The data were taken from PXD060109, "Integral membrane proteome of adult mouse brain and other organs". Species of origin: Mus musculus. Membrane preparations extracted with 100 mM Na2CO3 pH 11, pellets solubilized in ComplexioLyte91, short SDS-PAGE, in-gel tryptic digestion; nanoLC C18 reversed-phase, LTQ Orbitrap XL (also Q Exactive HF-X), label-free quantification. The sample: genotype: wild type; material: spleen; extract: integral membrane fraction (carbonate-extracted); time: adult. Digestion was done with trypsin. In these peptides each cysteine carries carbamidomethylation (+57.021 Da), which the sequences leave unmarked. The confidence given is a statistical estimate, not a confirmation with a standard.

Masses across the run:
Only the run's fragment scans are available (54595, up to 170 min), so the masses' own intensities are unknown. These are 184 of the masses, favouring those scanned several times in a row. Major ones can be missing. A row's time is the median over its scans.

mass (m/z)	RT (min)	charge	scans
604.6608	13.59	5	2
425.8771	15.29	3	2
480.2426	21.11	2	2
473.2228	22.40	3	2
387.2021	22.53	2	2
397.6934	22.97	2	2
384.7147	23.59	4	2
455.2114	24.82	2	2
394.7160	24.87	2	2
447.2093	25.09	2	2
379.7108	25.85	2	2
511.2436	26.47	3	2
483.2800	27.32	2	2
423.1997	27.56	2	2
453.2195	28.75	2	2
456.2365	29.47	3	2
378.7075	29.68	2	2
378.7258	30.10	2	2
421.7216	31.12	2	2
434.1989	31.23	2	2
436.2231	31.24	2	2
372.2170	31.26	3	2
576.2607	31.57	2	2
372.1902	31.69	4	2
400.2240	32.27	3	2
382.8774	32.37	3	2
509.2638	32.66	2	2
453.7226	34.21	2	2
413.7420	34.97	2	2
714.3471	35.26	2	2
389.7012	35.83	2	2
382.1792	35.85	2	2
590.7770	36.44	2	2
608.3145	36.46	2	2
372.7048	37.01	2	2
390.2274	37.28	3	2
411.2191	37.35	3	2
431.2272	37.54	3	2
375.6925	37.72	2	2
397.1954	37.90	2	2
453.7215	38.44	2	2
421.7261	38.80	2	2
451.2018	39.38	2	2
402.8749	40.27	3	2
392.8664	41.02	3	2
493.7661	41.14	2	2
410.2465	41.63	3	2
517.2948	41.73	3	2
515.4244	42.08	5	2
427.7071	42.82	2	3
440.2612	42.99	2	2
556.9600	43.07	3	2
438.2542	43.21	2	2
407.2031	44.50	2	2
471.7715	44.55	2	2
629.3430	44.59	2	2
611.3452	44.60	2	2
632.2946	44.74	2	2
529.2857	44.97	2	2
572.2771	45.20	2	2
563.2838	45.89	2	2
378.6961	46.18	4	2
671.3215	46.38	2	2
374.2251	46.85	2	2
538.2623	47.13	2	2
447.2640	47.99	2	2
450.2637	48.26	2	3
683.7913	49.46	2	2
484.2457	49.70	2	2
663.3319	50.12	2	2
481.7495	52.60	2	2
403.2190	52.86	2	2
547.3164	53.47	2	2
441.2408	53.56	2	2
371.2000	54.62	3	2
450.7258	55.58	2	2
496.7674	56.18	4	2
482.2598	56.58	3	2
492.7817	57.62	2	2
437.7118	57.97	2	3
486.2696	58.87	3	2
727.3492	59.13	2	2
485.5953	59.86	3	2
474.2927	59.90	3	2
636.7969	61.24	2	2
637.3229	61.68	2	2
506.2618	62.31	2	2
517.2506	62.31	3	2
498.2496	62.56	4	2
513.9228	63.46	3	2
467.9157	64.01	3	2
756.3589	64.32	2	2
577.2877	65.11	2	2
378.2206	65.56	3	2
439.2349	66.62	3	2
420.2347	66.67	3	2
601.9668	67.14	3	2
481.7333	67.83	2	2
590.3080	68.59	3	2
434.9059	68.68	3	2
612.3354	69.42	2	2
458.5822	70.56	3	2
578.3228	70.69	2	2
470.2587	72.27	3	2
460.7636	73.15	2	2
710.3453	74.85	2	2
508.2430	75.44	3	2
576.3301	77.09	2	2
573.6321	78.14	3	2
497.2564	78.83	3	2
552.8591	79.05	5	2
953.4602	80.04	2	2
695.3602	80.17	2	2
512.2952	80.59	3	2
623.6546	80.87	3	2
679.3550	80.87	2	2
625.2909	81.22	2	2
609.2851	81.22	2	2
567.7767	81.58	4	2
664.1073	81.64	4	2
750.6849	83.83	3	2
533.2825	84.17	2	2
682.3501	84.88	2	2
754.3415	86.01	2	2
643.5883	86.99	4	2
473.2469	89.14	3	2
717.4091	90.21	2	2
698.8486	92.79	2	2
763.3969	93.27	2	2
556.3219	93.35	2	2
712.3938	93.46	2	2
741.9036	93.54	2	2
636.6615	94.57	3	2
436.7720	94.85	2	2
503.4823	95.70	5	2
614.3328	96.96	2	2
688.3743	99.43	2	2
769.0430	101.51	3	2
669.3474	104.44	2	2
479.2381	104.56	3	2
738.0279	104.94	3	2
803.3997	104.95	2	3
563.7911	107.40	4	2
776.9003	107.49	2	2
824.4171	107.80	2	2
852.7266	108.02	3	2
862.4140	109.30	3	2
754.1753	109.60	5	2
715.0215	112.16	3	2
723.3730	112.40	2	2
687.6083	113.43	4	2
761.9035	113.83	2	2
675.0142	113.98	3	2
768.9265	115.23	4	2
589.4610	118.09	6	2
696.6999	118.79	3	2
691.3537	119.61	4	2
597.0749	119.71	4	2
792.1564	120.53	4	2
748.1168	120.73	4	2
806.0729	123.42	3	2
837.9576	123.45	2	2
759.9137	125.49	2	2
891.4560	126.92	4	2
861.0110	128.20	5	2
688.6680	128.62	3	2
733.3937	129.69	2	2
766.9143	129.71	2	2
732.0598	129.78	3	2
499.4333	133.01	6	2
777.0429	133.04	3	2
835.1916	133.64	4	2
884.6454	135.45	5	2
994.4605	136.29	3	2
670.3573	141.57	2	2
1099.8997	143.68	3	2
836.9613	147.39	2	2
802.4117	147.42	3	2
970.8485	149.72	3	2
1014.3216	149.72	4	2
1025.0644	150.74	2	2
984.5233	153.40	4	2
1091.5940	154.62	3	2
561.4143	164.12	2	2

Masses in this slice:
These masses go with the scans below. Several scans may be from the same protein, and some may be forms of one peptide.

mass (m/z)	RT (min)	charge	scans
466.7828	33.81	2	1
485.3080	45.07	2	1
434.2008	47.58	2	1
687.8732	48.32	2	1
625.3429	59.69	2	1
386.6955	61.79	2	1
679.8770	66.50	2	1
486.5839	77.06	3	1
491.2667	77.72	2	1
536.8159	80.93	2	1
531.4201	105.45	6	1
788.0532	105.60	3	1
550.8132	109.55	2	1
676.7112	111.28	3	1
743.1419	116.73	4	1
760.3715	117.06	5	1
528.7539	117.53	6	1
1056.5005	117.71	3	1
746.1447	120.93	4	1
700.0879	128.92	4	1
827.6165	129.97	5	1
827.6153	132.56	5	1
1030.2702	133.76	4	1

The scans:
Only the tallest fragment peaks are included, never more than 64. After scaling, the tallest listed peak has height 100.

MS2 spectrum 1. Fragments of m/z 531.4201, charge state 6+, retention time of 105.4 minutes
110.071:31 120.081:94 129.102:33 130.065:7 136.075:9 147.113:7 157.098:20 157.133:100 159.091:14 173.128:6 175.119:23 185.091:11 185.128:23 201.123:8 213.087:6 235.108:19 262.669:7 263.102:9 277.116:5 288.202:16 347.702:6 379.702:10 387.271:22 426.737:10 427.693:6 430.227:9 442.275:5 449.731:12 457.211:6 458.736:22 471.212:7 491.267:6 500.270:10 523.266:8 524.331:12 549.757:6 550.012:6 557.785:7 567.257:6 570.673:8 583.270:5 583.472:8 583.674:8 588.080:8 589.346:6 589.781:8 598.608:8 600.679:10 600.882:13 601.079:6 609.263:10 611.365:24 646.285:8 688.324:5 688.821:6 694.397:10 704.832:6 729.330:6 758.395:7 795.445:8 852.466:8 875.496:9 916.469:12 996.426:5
Sequences that fit: {"AISPDKDNFHFEVKDDFDFGTM(ox)SHVIR": 0.90}
Fragment matches:
a2	157.133
F immonium	120.081
H immonium	110.071
y5	611.365
b2	185.128
y1	175.119
y8²⁺	458.736
y3	387.271
int(SP-CO)	157.098
int(DF-CO)	235.108
y2	288.202
y4	524.331
y8-H2O²⁺	449.731
y8	916.469
int(SP)	185.091
y8-CH4SO²⁺	426.737
y6-CH4SO	694.397
y6²⁺	379.702
y7²⁺	430.227
int(DF)	263.102
y8-CH4SO	852.466
y9-H2O²⁺	523.266
y10²⁺	589.781
y7-CH4SO	795.445
int(IS)	201.123
y6	758.395
y10-CH4SO²⁺	557.785
y4²⁺	262.669
y6-CH4SO²⁺	347.702
int(IS-CO)	173.128
int(PD)	213.087
int(FE)	277.116

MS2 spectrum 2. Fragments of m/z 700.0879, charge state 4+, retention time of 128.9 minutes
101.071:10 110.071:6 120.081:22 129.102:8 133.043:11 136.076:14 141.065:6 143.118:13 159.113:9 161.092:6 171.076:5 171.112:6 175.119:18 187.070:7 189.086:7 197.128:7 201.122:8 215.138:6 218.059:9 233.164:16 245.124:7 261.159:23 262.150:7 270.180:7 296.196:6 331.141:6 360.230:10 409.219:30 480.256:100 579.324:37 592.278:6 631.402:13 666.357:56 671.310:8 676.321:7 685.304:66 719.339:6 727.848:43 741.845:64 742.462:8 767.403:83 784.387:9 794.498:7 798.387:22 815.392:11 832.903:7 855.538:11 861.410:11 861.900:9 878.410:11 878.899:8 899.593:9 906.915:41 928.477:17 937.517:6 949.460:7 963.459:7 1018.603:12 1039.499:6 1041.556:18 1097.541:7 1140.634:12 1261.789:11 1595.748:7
Sequences that fit: unassigned

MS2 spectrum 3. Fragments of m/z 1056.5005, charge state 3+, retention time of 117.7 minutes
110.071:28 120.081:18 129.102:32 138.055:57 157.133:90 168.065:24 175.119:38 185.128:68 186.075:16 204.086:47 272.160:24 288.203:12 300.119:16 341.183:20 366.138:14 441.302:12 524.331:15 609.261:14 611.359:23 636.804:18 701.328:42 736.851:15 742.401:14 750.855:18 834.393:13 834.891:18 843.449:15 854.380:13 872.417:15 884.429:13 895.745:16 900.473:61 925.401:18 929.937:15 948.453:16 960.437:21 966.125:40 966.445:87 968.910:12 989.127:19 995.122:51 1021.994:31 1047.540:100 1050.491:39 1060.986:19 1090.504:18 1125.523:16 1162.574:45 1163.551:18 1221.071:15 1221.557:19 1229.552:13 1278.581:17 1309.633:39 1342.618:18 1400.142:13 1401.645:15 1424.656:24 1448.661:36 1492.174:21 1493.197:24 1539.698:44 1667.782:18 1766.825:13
Relative to scan 1, this peptide measures about 16.00 Da lighter. The peaks in common include that scan's b2, y1, y2, y4 and y5. Moved by the same mass: scan 1's y6 to 742.401, y8 to 900.473.
Sequences that fit: {"AISPDKDNFHFEVKDDFDFGTMSHVIR": 0.99}
Fragment matches:
y9	1047.540
a2	157.133
b2	185.128
y8	900.473
y25³⁺	995.122
y10	1162.574
y13	1539.698
b12²⁺	701.328
y11	1309.633
precursor-H2O³⁺	1050.491
y1	175.119
y24²⁺	1448.661
y17²⁺	1021.994
H immonium	110.071
y12	1424.656
b3	272.160
y5	611.359
y25²⁺	1492.174
int(PDK)	341.183
b18²⁺	1060.986
b13²⁺	750.855
y18²⁺	1090.504
y14	1667.782
y22²⁺	1342.618
b11²⁺	636.804
F immonium	120.081
y14²⁺ M+1	834.891
y21²⁺	1278.581
int(SPD)	300.119
b10	1125.523
y16²⁺	948.453
y7	843.449
y4	524.331
b15²⁺	872.417
b16²⁺	929.937
y20²⁺	1221.071
b12	1401.645
y6	742.401
y23²⁺	1400.142
y15	1766.825
y14²⁺	834.393
y2	288.203

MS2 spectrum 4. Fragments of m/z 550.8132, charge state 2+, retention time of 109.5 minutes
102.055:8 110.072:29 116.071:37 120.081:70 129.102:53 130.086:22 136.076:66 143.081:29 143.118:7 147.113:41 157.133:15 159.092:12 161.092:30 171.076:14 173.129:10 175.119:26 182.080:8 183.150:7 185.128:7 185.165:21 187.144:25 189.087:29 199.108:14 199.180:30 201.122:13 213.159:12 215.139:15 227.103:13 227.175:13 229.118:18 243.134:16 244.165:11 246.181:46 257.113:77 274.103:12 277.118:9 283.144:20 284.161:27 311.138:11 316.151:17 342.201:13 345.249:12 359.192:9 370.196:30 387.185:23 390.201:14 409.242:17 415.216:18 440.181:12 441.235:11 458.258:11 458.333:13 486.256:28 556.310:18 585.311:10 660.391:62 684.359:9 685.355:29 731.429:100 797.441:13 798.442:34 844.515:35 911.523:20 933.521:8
Sequences that fit: {"(fo)-EVLASDLVVK": 0.90}
Fragment matches:
y7	731.429
b2	257.113
y6	660.391
y1-H2O	129.102
y2	246.181
y1	147.113
y8	844.515
b3	370.196
int(LASD)	387.185
y1-NH3	130.086
a2	229.118
int(SDLV)	415.216
int(SDL)	316.151
a3	342.201
y4	458.333
int(ASD)	274.103
y3	345.249
b4	441.235
E immonium	102.055

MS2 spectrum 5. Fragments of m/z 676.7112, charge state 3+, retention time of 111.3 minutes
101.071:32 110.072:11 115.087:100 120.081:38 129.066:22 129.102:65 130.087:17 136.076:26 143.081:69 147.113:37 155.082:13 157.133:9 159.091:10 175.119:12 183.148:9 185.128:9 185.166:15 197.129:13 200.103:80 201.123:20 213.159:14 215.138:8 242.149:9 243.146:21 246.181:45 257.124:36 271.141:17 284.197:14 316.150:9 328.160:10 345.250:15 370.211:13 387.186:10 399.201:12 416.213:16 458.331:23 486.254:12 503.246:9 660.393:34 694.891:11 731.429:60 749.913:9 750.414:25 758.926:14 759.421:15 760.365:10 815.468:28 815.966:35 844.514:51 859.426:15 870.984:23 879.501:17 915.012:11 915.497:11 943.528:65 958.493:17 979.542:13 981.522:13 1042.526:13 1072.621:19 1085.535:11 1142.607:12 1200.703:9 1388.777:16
Against scan 4, the neutral mass is about 927.50 Da heavier. The peaks in common include scan 4's y1, y2, y3, y4, y6, y7 and y8.
Sequences that fit: {"AAGAQIQGMKEVLASDLVVK": 0.99}
Fragment matches:
a2	115.087
b3	200.103
b2	143.081
y1-H2O	129.102
y18²⁺	943.528
y7	731.429
y8	844.514
y2	246.181
y1	147.113
int(GAQ)	257.124
y15²⁺ M+1	815.966
y6	660.393
Q immonium	101.071
y15²⁺	815.468
y14-NH3²⁺	750.414
y16-NH3²⁺	870.984
y4	458.331
int(AG)	129.066
a4	243.146
y10	1072.621
y1-NH3	130.087
y16²⁺	879.501
b4	271.141
y13	1388.777
y3	345.250
y14²⁺ M+1	759.421
int(VL-CO)	185.166
int(VLA)	284.197
y14²⁺	758.926
int(VL)	213.159
int(QIQ)	370.211
b5	399.201
y17²⁺	915.012
b11	1085.535
y13²⁺	694.891
int(AGAQ)	328.160
int(LASD)	387.186
y11	1200.703
int(LA)	185.128
int(QI)	242.149
y14-H2O²⁺	749.913
int(LA-CO)	157.133
int(SDL)	316.150

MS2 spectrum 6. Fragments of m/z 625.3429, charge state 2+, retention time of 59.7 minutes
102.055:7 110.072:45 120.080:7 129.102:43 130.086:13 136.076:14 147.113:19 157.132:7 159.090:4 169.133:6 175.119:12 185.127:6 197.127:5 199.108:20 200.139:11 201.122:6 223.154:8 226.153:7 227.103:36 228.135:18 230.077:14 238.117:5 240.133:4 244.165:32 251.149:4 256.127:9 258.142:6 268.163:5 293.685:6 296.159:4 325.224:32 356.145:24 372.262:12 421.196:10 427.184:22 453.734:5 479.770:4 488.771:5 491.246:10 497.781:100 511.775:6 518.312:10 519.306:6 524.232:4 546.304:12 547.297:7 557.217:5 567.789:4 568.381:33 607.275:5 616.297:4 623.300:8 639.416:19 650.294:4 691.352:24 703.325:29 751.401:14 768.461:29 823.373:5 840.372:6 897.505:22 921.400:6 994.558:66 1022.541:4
Sequences that fit: unidentified

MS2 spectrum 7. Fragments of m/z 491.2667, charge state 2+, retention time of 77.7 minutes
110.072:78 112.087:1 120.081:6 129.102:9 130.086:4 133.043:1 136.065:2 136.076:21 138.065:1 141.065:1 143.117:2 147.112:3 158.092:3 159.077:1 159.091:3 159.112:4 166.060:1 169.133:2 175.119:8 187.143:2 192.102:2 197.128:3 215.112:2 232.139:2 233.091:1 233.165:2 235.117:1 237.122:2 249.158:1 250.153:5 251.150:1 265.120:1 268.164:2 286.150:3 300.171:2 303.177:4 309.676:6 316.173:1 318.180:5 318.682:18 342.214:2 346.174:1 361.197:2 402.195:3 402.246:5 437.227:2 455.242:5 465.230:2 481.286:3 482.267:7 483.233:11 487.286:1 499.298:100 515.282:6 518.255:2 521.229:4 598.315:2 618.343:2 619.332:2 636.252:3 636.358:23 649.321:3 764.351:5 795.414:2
Sequences that fit: {"(fo)-FGIHPVAGR": 0.90}
Fragment matches:
y5	499.298
H immonium	110.072
y6	636.358
y6²⁺	318.682
b4	483.233
y1	175.119
F immonium	120.081
a3	318.180
y5²⁺	250.153
a4	455.242
y4	402.246
y3	303.177
y3-NH3	286.150
int(PV)	197.128
y1-NH3	158.092
int(PV-CO)	169.133
int(PVA)	268.164
y2	232.139
y6-NH3	619.332
y2-NH3	215.112
b3	346.174
int(HP)	235.117
R-NH3 immonium	112.087
int(IH)	251.150
b2	233.091

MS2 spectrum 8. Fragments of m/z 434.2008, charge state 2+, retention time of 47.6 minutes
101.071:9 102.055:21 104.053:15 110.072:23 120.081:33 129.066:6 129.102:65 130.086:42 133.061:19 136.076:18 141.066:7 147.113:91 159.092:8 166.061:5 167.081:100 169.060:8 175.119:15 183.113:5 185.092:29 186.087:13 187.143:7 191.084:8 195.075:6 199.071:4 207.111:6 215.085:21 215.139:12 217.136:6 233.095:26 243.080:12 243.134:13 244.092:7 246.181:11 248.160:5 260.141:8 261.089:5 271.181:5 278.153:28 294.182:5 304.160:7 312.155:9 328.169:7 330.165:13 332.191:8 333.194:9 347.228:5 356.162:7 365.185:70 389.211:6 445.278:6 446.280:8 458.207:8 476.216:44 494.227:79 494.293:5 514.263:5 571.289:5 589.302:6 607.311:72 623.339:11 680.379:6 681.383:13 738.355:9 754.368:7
Sequences that fit: {"EMIESMK": 0.99}
Fragment matches:
y1	147.113
y4	494.227
y5	607.311
y3	365.185
y1-H2O	129.102
y4-H2O	476.216
y1-NH3	130.086
y2	278.153
a2	233.095
a1	102.055
M immonium	104.053
int(IES)	330.165
int(IE)	243.134
b2-H2O	243.080
int(IE-CO)	215.139
y6	738.355
int(IES-H2O)	312.155
y2-H2O	260.141
y5²⁺	304.160
b3-H2O	356.162
y5-H2O	589.302
b2	261.089

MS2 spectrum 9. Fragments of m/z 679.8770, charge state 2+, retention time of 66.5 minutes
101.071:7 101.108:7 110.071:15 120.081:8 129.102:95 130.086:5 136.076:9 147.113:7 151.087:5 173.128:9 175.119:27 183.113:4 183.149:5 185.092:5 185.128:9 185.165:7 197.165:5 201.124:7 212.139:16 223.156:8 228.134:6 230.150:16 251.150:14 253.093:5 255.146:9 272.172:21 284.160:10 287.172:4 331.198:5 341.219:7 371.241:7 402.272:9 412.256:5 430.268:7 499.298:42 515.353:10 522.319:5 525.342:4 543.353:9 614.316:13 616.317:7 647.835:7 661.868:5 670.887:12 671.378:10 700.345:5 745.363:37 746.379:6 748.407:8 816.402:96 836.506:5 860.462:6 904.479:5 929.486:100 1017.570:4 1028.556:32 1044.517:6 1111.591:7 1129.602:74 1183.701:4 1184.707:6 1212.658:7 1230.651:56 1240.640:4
Sequences that fit: {"KTTVLAMDQVPR": 0.99}
Fragment matches:
y8	929.486
y7	816.402
y10	1129.602
y11	1230.651
y4	499.298
y6	745.363
y9	1028.556
y1	175.119
y2	272.172
b2-H2O	212.139
b2	230.150
a5	515.353
int(TV-CO)	173.128
a4	402.272
int(LA)	185.128
b5	543.353
y2-NH3	255.146
Q immonium	101.071
y3	371.241
b4	430.268
y10-H2O	1111.591
int(TV)	201.124
a1	101.108
b8	860.462
int(QV)	228.134
b4-H2O	412.256
b3	331.198
b5-H2O	525.342
int(TV-H2O)	183.113

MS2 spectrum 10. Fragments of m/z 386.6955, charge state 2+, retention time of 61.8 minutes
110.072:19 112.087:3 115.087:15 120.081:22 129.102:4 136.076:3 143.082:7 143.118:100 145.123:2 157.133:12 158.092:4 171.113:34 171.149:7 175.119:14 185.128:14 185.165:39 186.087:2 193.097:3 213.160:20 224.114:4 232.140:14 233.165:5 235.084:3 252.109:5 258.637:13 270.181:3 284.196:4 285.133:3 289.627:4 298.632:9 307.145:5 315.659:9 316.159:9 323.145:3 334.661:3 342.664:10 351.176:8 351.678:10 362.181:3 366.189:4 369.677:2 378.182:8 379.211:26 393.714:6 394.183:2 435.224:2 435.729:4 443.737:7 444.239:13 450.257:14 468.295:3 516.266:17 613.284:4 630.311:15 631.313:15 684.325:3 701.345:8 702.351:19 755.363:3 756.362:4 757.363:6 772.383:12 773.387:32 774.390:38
Sequences that fit: {"AANHFGR": 0.99}
Fragment matches:
y3	379.211
F immonium	120.081
H immonium	110.072
y4	516.266
a2	115.087
y5	630.311
y1	175.119
y2	232.140
y4²⁺	258.637
precursor	772.383
y6-NH3²⁺	342.664
y5²⁺	315.659
y6	701.345
precursor-NH3²⁺	378.182
y6²⁺	351.176
b2	143.082
y5-NH3²⁺	307.145
a4	366.189
y5-NH3	613.284
y1-NH3	158.092
y6-NH3	684.325
y3-NH3	362.181
int(ANH)	323.145
R-NH3 immonium	112.087
b4	394.183

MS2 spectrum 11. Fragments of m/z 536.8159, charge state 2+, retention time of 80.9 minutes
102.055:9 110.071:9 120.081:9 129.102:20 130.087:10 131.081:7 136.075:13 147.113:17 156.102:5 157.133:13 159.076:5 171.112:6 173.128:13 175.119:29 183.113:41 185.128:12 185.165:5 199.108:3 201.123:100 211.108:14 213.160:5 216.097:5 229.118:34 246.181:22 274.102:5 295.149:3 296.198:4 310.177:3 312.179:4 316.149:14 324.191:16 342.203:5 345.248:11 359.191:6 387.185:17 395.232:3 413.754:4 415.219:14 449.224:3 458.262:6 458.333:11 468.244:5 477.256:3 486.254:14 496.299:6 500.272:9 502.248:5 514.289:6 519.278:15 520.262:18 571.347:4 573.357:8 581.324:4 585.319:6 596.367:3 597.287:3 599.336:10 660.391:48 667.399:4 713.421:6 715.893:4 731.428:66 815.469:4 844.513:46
Compared with scan 4, the neutral mass is about 27.99 Da lighter. Recurring here: that scan's y1, y2, y3, y4, y6, y7 and y8. Moved by the same mass: scan 4's b2 to 229.118, b3 to 342.203.
Sequences that fit: {"EVLASDLVVK": 0.99}
Fragment matches:
a2	201.123
y7	731.428
y6	660.391
y8	844.513
b2	229.118
y2	246.181
y1-H2O	129.102
int(LASD)	387.185
y1	147.113
b3-H2O	324.191
int(SDL)	316.149
int(SDLV)	415.219
b2-H2O	211.108
int(LA-CO)	157.133
int(LA)	185.128
y3	345.248
y4	458.333
y1-NH3	130.087
a1	102.055
b5	500.272
y5	573.357
int(AS-CO)	131.081
y7-H2O	713.421
b3	342.203
int(VL)	213.160
int(ASD)	274.102
int(VL-CO)	185.165
int(AS)	159.076
y8-H2O²⁺	413.754
b4-H2O	395.232
b6-H2O	597.287

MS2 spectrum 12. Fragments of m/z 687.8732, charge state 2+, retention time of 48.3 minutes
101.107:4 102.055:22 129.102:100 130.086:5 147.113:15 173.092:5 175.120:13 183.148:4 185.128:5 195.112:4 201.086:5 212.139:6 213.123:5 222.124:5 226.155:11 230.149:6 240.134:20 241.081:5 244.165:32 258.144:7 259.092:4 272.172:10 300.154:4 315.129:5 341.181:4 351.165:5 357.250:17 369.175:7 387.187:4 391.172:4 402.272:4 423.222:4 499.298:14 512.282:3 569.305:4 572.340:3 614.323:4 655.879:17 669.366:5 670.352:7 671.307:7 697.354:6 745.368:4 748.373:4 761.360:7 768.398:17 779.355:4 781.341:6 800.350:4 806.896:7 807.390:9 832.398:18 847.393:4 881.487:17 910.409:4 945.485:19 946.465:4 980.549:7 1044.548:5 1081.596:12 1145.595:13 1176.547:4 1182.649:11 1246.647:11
Relative to scan 9, the neutral mass is about 15.99 Da heavier. Shared peaks include that scan's b2, y1, y2 and y4. Shifted by that mass: that scan's y6 to 761.360, y7 to 832.398, y8 to 945.485, y9 to 1044.548, y10 to 1145.595.
Sequences that fit: {"KTTVLAM(ox)DQVPR": 0.99}
Fragment matches:
y8	945.485
y7	832.398
precursor-CH4SO²⁺	655.879
y8-CH4SO	881.487
y7-CH4SO	768.398
y4	499.298
y10	1145.595
y1	175.120
y10-CH4SO	1081.596
y11-CH4SO	1182.649
y11	1246.647
y2	272.172
y6	761.360
y9-CH4SO	980.549
b2	230.149
b2-H2O	212.139
y9	1044.548
b2-NH3	213.123
a1	101.107
y5	614.323

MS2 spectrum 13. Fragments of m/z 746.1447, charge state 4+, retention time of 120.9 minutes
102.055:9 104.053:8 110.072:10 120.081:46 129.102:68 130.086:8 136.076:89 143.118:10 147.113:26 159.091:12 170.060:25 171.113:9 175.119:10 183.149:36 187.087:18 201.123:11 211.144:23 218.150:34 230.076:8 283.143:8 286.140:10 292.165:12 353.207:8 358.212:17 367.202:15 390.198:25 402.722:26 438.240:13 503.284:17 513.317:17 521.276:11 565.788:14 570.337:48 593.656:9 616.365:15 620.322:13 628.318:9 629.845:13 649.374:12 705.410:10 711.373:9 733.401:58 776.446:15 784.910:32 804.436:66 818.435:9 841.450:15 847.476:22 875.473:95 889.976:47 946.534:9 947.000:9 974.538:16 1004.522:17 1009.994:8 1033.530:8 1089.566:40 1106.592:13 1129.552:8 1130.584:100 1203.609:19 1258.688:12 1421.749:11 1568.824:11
Sequences that fit: {"RSLGVGYAAVDNPIFYKPNTAMLLGDAK": 0.99}
Fragment matches:
y11	1130.584
b9	875.473
Y immonium	136.076
y1-H2O	129.102
b8	804.436
b7	733.401
b6	570.337
y16²⁺	889.976
F immonium	120.081
b11	1089.566
int(PI-CO)	183.149
y2	218.150
y14²⁺	784.910
b8²⁺	402.722
y1	147.113
y4	390.198
int(PI)	211.144
a9	847.476
b12	1203.609
y4-NH3²⁺	187.087
y5	503.284
b5	513.317
int(PIF)	358.212
y18²⁺	1004.522
b10	974.538
a8	776.446
y15²⁺	841.450
y6	616.365
b7²⁺	367.202
y11²⁺	565.788
y12²⁺	629.845
b9²⁺	438.240
y12	1258.688
int(YK)	292.165
int(PIFYK)	649.374
y2-NH3	201.123
y13	1421.749
int(PIFY)	521.276
y14	1568.824
int(LG-CO)	143.118
int(AVD)	286.140
y13²⁺	711.373
y17²⁺	947.000
y8	818.435
int(LG)	171.113
y16³⁺	593.656
y1-NH3	130.086
int(DN)	230.076
M immonium	104.053
y10	1033.530

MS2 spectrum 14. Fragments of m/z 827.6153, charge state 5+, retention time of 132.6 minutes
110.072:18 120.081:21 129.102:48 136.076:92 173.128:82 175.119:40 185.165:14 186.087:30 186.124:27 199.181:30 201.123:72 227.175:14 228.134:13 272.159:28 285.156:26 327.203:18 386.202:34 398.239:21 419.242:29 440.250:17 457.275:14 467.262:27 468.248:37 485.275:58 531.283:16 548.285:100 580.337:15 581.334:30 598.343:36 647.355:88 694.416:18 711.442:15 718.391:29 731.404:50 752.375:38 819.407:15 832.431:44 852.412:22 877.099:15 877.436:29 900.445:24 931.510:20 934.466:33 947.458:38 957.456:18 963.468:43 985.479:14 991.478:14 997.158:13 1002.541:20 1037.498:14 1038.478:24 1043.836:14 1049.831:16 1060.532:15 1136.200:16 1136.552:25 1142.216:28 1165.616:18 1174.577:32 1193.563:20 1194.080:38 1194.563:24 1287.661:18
Sequences that fit: {"SLANVILGGYGTTSTAGGKPM(ox)EISGTHTEINLDNAVEMIR": 0.90}
Fragment matches:
y4	548.285
Y immonium	136.076
y5	647.355
a2	173.128
b2	201.123
b5	485.275
y7	832.431
y1	175.119
y8	947.458
b5-NH3	468.248
b4	386.202
y10	1174.577
int(IL-CO)	199.181
b6-NH3	581.334
int(AN)	186.087
y3	419.242
y6	718.391
b3	272.159
int(GK)	186.124
b5-H2O	467.262
int(ANV)	285.156
y20-NH3²⁺	1136.552
y25³⁺	900.445
int(LANV)	398.239
y21²⁺	1193.563
y11	1287.661
b7-NH3	694.416
H immonium	110.072
int(NVI)	327.203
y9	1060.532
b6-H2O	580.337
b7	711.442
y14-NH3²⁺	819.407
int(IL)	227.175
a5	457.275
int(IN)	228.134

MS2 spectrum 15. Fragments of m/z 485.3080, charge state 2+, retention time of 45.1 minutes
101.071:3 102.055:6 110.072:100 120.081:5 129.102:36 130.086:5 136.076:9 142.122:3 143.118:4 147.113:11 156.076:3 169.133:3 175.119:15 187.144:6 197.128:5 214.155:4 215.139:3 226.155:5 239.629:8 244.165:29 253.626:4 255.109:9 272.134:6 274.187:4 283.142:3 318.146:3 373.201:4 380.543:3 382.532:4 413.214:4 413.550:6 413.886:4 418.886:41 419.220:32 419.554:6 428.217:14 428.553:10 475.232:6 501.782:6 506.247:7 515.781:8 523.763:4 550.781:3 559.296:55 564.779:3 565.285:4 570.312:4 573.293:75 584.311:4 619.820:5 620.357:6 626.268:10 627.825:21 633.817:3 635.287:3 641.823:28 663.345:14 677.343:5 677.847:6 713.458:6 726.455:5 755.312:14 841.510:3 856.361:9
Sequences that fit: {"KQLTVGVPK": 0.55, "something else": 0.45}
Fragment matches:
y1-H2O	129.102
y2	244.165
y1	147.113
y7	713.458
y2-H2O	226.155
b7	726.455
y1-NH3	130.086
Q immonium	101.071
y8	841.510

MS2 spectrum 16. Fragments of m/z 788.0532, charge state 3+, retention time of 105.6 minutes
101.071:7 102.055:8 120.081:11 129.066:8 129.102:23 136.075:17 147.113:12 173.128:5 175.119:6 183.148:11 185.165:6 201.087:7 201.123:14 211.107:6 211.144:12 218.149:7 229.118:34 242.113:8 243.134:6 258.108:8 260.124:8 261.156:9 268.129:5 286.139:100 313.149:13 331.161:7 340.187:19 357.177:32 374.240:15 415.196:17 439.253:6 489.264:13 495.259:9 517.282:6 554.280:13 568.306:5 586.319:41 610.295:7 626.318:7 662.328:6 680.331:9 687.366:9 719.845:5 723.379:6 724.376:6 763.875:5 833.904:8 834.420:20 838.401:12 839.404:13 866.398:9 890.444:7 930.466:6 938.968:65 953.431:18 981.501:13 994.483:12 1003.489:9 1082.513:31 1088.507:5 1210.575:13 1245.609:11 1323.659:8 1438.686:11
Sequences that fit: {"(fo)-SLGAEPLEVDLKESGEGQGGYAK": 0.75, "S(fo)LGAEPLEVDLKESGEGQGGYAK": 0.15}
The peaks do not settle the modification site.
Fragment matches for the leading candidate:
b3	286.139
y18²⁺	938.968
b2	229.118
b4	357.177
y1-H2O	129.102
int(EPL)	340.187
y10	953.431
Y immonium	136.075
a2	201.123
int(PLEVD)	554.280
y12	1210.575
int(PL)	211.144
y1	147.113
y19-H2O²⁺	994.483
int(PL-CO)	183.148
y14	1438.686
y19²⁺	1003.489
y5	495.259
y7	680.331
y9	866.398
int(GA)	129.066
y16²⁺	833.904
int(GAE)	258.108
y13	1323.659
E immonium	102.055
int(AE)	201.087
y2	218.149
y17²⁺	890.444
Q immonium	101.071
b2-H2O	211.107
int(LE)	243.134
y18-NH3²⁺	930.466
int(PLEV)	439.253
y13²⁺	662.328
y14²⁺	719.845
b3-H2O	268.129

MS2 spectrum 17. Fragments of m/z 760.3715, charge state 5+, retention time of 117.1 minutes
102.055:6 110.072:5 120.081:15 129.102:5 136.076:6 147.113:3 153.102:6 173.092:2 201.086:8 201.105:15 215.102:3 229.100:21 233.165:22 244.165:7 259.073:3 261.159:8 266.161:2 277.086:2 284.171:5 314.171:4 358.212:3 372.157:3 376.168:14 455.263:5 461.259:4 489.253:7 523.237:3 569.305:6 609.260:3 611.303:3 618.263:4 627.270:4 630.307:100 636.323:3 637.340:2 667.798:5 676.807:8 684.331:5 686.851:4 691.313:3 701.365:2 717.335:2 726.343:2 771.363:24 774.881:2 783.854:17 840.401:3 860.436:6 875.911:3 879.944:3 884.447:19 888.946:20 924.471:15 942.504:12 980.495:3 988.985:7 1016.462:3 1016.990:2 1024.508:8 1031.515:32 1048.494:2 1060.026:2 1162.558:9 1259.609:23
Sequences that fit: {"EM(ox)IESM(ox)KEGSVVVDLAAEAGGNFETTKPGELYVHK": 0.90}
Fragment matches:
y16²⁺	888.946
b14²⁺	783.854
F immonium	120.081
y17²⁺	924.471
y8	942.504
y19²⁺	1024.508
b12²⁺	676.807
y18²⁺	988.985
a1	102.055
y15²⁺	860.436
Y immonium	136.076
y1-H2O	129.102
y2	284.171
H immonium	110.072
b12-H2O²⁺	667.798
b11-H2O²⁺	618.263
b11²⁺	627.270
int(VVD)	314.171
y1	147.113
b15²⁺	840.401
b2-H2O	259.073
b3-H2O	372.157
y16-H2O²⁺	879.944
b16²⁺	875.911
b2	277.086
b13-H2O²⁺	717.335
b13²⁺	726.343
y20²⁺	1060.026
y12²⁺	701.365
y2-H2O	266.161
Looks chimeric with: FLPMFLSDNPNPK [z=2] - y2 244.165, b2 261.159, b3 358.212, y4 455.263, b4 489.253, y5 569.305, b5 636.323, y6 684.331, y7 771.363, y8 884.447, y9 1031.515, b10 1162.558, y11 1259.609

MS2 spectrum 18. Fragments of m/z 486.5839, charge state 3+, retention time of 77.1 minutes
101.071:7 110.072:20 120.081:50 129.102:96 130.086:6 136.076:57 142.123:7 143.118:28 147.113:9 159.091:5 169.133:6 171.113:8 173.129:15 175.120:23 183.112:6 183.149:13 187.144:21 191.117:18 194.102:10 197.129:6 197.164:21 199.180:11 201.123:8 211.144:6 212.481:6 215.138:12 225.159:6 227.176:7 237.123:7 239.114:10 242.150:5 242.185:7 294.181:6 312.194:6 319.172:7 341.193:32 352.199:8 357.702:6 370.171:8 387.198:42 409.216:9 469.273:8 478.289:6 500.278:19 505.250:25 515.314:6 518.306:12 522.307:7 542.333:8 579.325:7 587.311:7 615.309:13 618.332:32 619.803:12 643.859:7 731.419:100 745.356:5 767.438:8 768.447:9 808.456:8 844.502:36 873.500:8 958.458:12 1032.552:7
Sequences that fit: {"GITHIGYTDLPS(fo)R": 0.90}
Fragment matches:
Y immonium	136.076
y3	387.198
a2	143.118
y1	175.120
H immonium	110.072
y4	500.278
y5	615.309
b9	958.458
y3²⁺	194.102
b4	409.216
int(ITH)	352.199
y3-NH3	370.171
b2	171.113
b6	579.325
b5	522.307

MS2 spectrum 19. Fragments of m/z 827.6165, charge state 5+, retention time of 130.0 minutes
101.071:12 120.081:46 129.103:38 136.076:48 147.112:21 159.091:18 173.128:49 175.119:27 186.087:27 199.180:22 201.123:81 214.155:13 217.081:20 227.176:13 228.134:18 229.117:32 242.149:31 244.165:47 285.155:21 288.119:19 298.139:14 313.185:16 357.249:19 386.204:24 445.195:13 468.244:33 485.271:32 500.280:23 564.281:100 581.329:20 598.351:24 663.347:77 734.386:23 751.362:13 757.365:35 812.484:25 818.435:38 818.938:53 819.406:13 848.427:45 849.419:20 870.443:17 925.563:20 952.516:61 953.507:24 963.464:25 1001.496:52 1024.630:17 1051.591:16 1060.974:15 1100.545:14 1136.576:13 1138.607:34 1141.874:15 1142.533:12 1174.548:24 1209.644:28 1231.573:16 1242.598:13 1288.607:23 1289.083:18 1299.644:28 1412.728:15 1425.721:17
Same precursor as scan 14, but 3 min earlier. A modification may sit on another residue here, which would move the fragments between the two sites. The peaks in common include that scan's b2, b4, b5 and y1.
Sequences that fit: {"SLANVILGGYGTTSTAGGKPMEISGTHTEINLDNAVEM(ox)IR": 0.90}
Fragment matches:
y4	564.281
b2	201.123
y5	663.347
a2	173.128
Y immonium	136.076
a3	244.165
y7	848.427
b5-NH3	468.244
b5	485.271
y1	175.119
int(AGG)	186.087
y8	963.464
b4	386.204
b6	598.351
y4-CH4SO	500.280
y6	734.386
int(ANV)	285.155
b6-NH3	581.329
int(LGG)	228.134
y33³⁺	1141.874

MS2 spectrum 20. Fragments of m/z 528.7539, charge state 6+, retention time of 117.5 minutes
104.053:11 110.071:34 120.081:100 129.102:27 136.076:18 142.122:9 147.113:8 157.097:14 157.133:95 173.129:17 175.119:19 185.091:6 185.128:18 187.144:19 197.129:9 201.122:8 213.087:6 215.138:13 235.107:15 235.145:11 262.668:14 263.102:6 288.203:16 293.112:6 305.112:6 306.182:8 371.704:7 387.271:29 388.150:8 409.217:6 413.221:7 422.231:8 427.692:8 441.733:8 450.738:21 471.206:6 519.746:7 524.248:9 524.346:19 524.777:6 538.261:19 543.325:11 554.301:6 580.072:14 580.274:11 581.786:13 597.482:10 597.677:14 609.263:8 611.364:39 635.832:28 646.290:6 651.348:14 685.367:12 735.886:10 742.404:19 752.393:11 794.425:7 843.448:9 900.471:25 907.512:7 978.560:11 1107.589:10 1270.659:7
Same neutral mass as scan 3, in a different charge state and at about the same time. Recurring here: scan 3's b2, y1, y2, y5, y6, y7 and y8.
Sequences that fit: {"AISPDKDNFHFEVKDDFDFGTMSHVIR": 0.90}
Fragment matches:
F immonium	120.081
a2	157.133
y5	611.364
H immonium	110.071
y3	387.271
y8	900.471
y8²⁺	450.738
y6	742.404
y1	175.119
b2	185.128
int(IS-CO)	173.129
y2	288.203
int(DF-CO)	235.107
int(SP-CO)	157.097
y4²⁺	262.668
y10²⁺	581.786
M immonium	104.053
y7	843.448
y5²⁺	306.182
y7²⁺	422.231
int(IS)	201.122
y8-H2O²⁺	441.733
y6²⁺	371.704
y7-H2O²⁺	413.221
int(SP)	185.091
int(DF)	263.102
int(PD)	213.087

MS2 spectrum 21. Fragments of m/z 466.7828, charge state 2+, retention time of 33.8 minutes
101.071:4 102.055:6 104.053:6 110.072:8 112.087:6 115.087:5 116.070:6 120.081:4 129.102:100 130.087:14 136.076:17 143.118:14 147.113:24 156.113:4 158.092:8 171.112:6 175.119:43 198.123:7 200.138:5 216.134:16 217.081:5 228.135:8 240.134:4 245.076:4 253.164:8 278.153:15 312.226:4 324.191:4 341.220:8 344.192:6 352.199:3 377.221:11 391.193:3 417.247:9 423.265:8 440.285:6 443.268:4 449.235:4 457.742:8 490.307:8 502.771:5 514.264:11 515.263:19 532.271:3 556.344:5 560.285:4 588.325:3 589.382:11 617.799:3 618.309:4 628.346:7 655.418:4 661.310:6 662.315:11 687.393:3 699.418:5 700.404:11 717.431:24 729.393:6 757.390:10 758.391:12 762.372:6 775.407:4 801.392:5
Sequences that fit: {"SKQVIVMK": 0.99}
Fragment matches:
y1-H2O	129.102
y6	717.431
y1	147.113
b2	216.134
y2	278.153
y1-NH3	130.087
y3	377.221
y6-NH3	700.404
y7²⁺	423.265
int(QVI)	341.220
y4	490.307
b2-H2O	198.123
b3	344.192
M immonium	104.053
int(QVIV)	440.285
b5	556.344
int(VIVM)	443.268
int(VIV)	312.226
Q immonium	101.071
b6	655.418

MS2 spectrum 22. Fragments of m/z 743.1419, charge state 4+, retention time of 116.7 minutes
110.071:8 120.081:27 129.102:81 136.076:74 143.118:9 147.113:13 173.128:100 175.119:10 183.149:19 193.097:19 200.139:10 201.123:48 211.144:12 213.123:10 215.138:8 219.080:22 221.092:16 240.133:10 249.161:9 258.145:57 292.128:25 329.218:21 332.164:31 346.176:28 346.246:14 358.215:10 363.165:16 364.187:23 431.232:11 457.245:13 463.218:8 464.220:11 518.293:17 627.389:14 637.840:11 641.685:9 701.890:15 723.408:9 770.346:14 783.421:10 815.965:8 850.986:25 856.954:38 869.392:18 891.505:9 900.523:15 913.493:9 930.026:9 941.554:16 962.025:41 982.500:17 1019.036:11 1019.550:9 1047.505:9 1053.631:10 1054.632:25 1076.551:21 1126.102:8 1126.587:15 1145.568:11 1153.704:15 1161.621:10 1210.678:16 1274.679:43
Sequences that fit: {"SLGVGYAAVDNPIFYKPNTAM(ox)LLGDAKK": 0.99}
Fragment matches:
a2	173.128
y1-H2O	129.102
Y immonium	136.076
b3	258.145
b2	201.123
y12	1274.679
y17²⁺	962.025
y15²⁺	856.954
int(AM(ox)L)	332.164
F immonium	120.081
int(GYA)	292.128
int(AM(ox))	219.080
y3-NH3	329.218
y19²⁺	1076.551
int(GY-CO)	193.097
int(PI-CO)	183.149
y5	518.293
int(GY)	221.092
y12-CH4SO	1210.678
int(GYAA)	363.165
y13²⁺	701.890
y3	346.246
y1	147.113
int(PI)	211.144
int(M(ox)LLG)	431.232
y18²⁺	1019.036
y12²⁺	637.840
y14²⁺	783.421
y21²⁺	1161.621
b3-H2O	240.133
int(PIF)	358.215
int(AK)	200.139
y17³⁺	641.685
y8	891.505
y16²⁺	913.493
y17-CH4SO²⁺	930.026
b11	1047.505
y20²⁺	1126.102

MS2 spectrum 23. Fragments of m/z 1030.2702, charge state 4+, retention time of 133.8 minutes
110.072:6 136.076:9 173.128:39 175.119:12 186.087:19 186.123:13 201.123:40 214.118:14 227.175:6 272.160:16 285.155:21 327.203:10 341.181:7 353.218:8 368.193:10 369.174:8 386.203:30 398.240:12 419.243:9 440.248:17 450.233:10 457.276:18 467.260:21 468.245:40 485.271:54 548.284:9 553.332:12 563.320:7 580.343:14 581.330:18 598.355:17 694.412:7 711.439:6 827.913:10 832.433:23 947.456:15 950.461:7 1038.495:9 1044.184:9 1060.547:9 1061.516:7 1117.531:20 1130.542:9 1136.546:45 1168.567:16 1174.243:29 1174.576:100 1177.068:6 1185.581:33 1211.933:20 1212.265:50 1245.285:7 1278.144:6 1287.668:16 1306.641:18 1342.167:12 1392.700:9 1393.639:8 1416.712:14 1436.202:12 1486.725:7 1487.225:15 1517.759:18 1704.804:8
Relative to scan 14, this peptide measures about 15.99 Da lighter. Recurring here: that scan's y1, y3, y4, y7, y8, y9, y10 and y11. Shifted by that mass, divided by the ion's charge: scan 14's y21²⁺ to 1185.581.
Sequences that fit: {"SLANVILGGYGTTSTAGGKPMEISGTHTEINLDNAVEMIR": 0.99}
Fragment matches:
y10	1174.576
b5	485.271
y35³⁺ M+1	1212.265
y33³⁺	1136.546
b2	201.123
b5-NH3	468.245
a2	173.128
y21²⁺	1185.581
b4	386.203
y34³⁺	1174.243
y7	832.433
int(ANV)	285.155
b5-H2O	467.260
y32³⁺	1117.531
y35³⁺	1211.933
int(AN)	186.087
a5	457.276
y24²⁺	1306.641
b6-NH3	581.330
y13	1517.759
b6	598.355
y11	1287.668
b3	272.160
y28²⁺ M+1	1487.225
y8	947.456
int(NV)	214.118
b6-H2O	580.343
y12	1416.712
int(GK)	186.123
y1	175.119
y27²⁺	1436.202
int(LANV)	398.240
y25²⁺	1342.167
int(NVI)	327.203
y14²⁺	827.913
b4-H2O	368.193
y9	1060.547
y3	419.243
y30³⁺	1044.184
y4	548.284
Y immonium	136.076
b4-NH3	369.174
b7-NH3	694.412
y17²⁺	950.461
y28²⁺	1486.725
int(IL)	227.175
H immonium	110.072
y21-NH3²⁺	1177.068
b7	711.439
y23²⁺	1278.144

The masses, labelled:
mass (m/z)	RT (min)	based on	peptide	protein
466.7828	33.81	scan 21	SKQVIVMK	Nnt
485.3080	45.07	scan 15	KQLTVGVPK (uncertain)	Nnt, if the peptide is right
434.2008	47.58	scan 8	EMIESMK	Nnt
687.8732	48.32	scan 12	KTTVLAM(ox)DQVPR	Nnt
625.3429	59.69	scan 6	unknown	-
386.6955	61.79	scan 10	AANHFGR	Nnt
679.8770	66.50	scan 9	KTTVLAMDQVPR	Nnt
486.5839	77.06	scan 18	GITHIGYTDLPS(fo)R	Nnt
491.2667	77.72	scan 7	(fo)-FGIHPVAGR	Nnt
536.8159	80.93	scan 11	EVLASDLVVK	Nnt
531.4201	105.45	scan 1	AISPDKDNFHFEVKDDFDFGTM(ox)SHVIR	Nnt
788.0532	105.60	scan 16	(fo)-SLGAEPLEVDLKESGEGQGGYAK (site uncertain)	Nnt
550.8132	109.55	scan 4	(fo)-EVLASDLVVK	Nnt
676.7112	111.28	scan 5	AAGAQIQGMKEVLASDLVVK	Nnt
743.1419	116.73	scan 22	SLGVGYAAVDNPIFYKPNTAM(ox)LLGDAKK	Nnt
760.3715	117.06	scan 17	EM(ox)IESM(ox)KEGSVVVDLAAEAGGNFETTKPGELYVHK	Nnt
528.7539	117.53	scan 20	AISPDKDNFHFEVKDDFDFGTMSHVIR	Nnt
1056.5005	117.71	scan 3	AISPDKDNFHFEVKDDFDFGTMSHVIR	Nnt
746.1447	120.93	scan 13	RSLGVGYAAVDNPIFYKPNTAMLLGDAK	Nnt
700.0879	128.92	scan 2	unknown	-
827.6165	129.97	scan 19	SLANVILGGYGTTSTAGGKPMEISGTHTEINLDNAVEM(ox)IR	Nnt
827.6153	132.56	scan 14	SLANVILGGYGTTSTAGGKPM(ox)EISGTHTEINLDNAVEMIR	Nnt
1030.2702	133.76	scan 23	SLANVILGGYGTTSTAGGKPMEISGTHTEINLDNAVEMIR	Nnt

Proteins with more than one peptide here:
- Scans 1, 3, 4, 5, 7, 8, 9, 10, 11, 12, 13, 14, 16, 17, 18, 19, 20, 21, 22 and 23: 14 peptides of NAD(P) transhydrogenase, mitochondrial (Nnt, Q61941). These scans cover residues 108-127, 171-182, 207-213, 268-290, 332-379, 398-424, 883-922, 960-968 and 1035-1071 of its 1086 residues. Scan 15 may belong here too.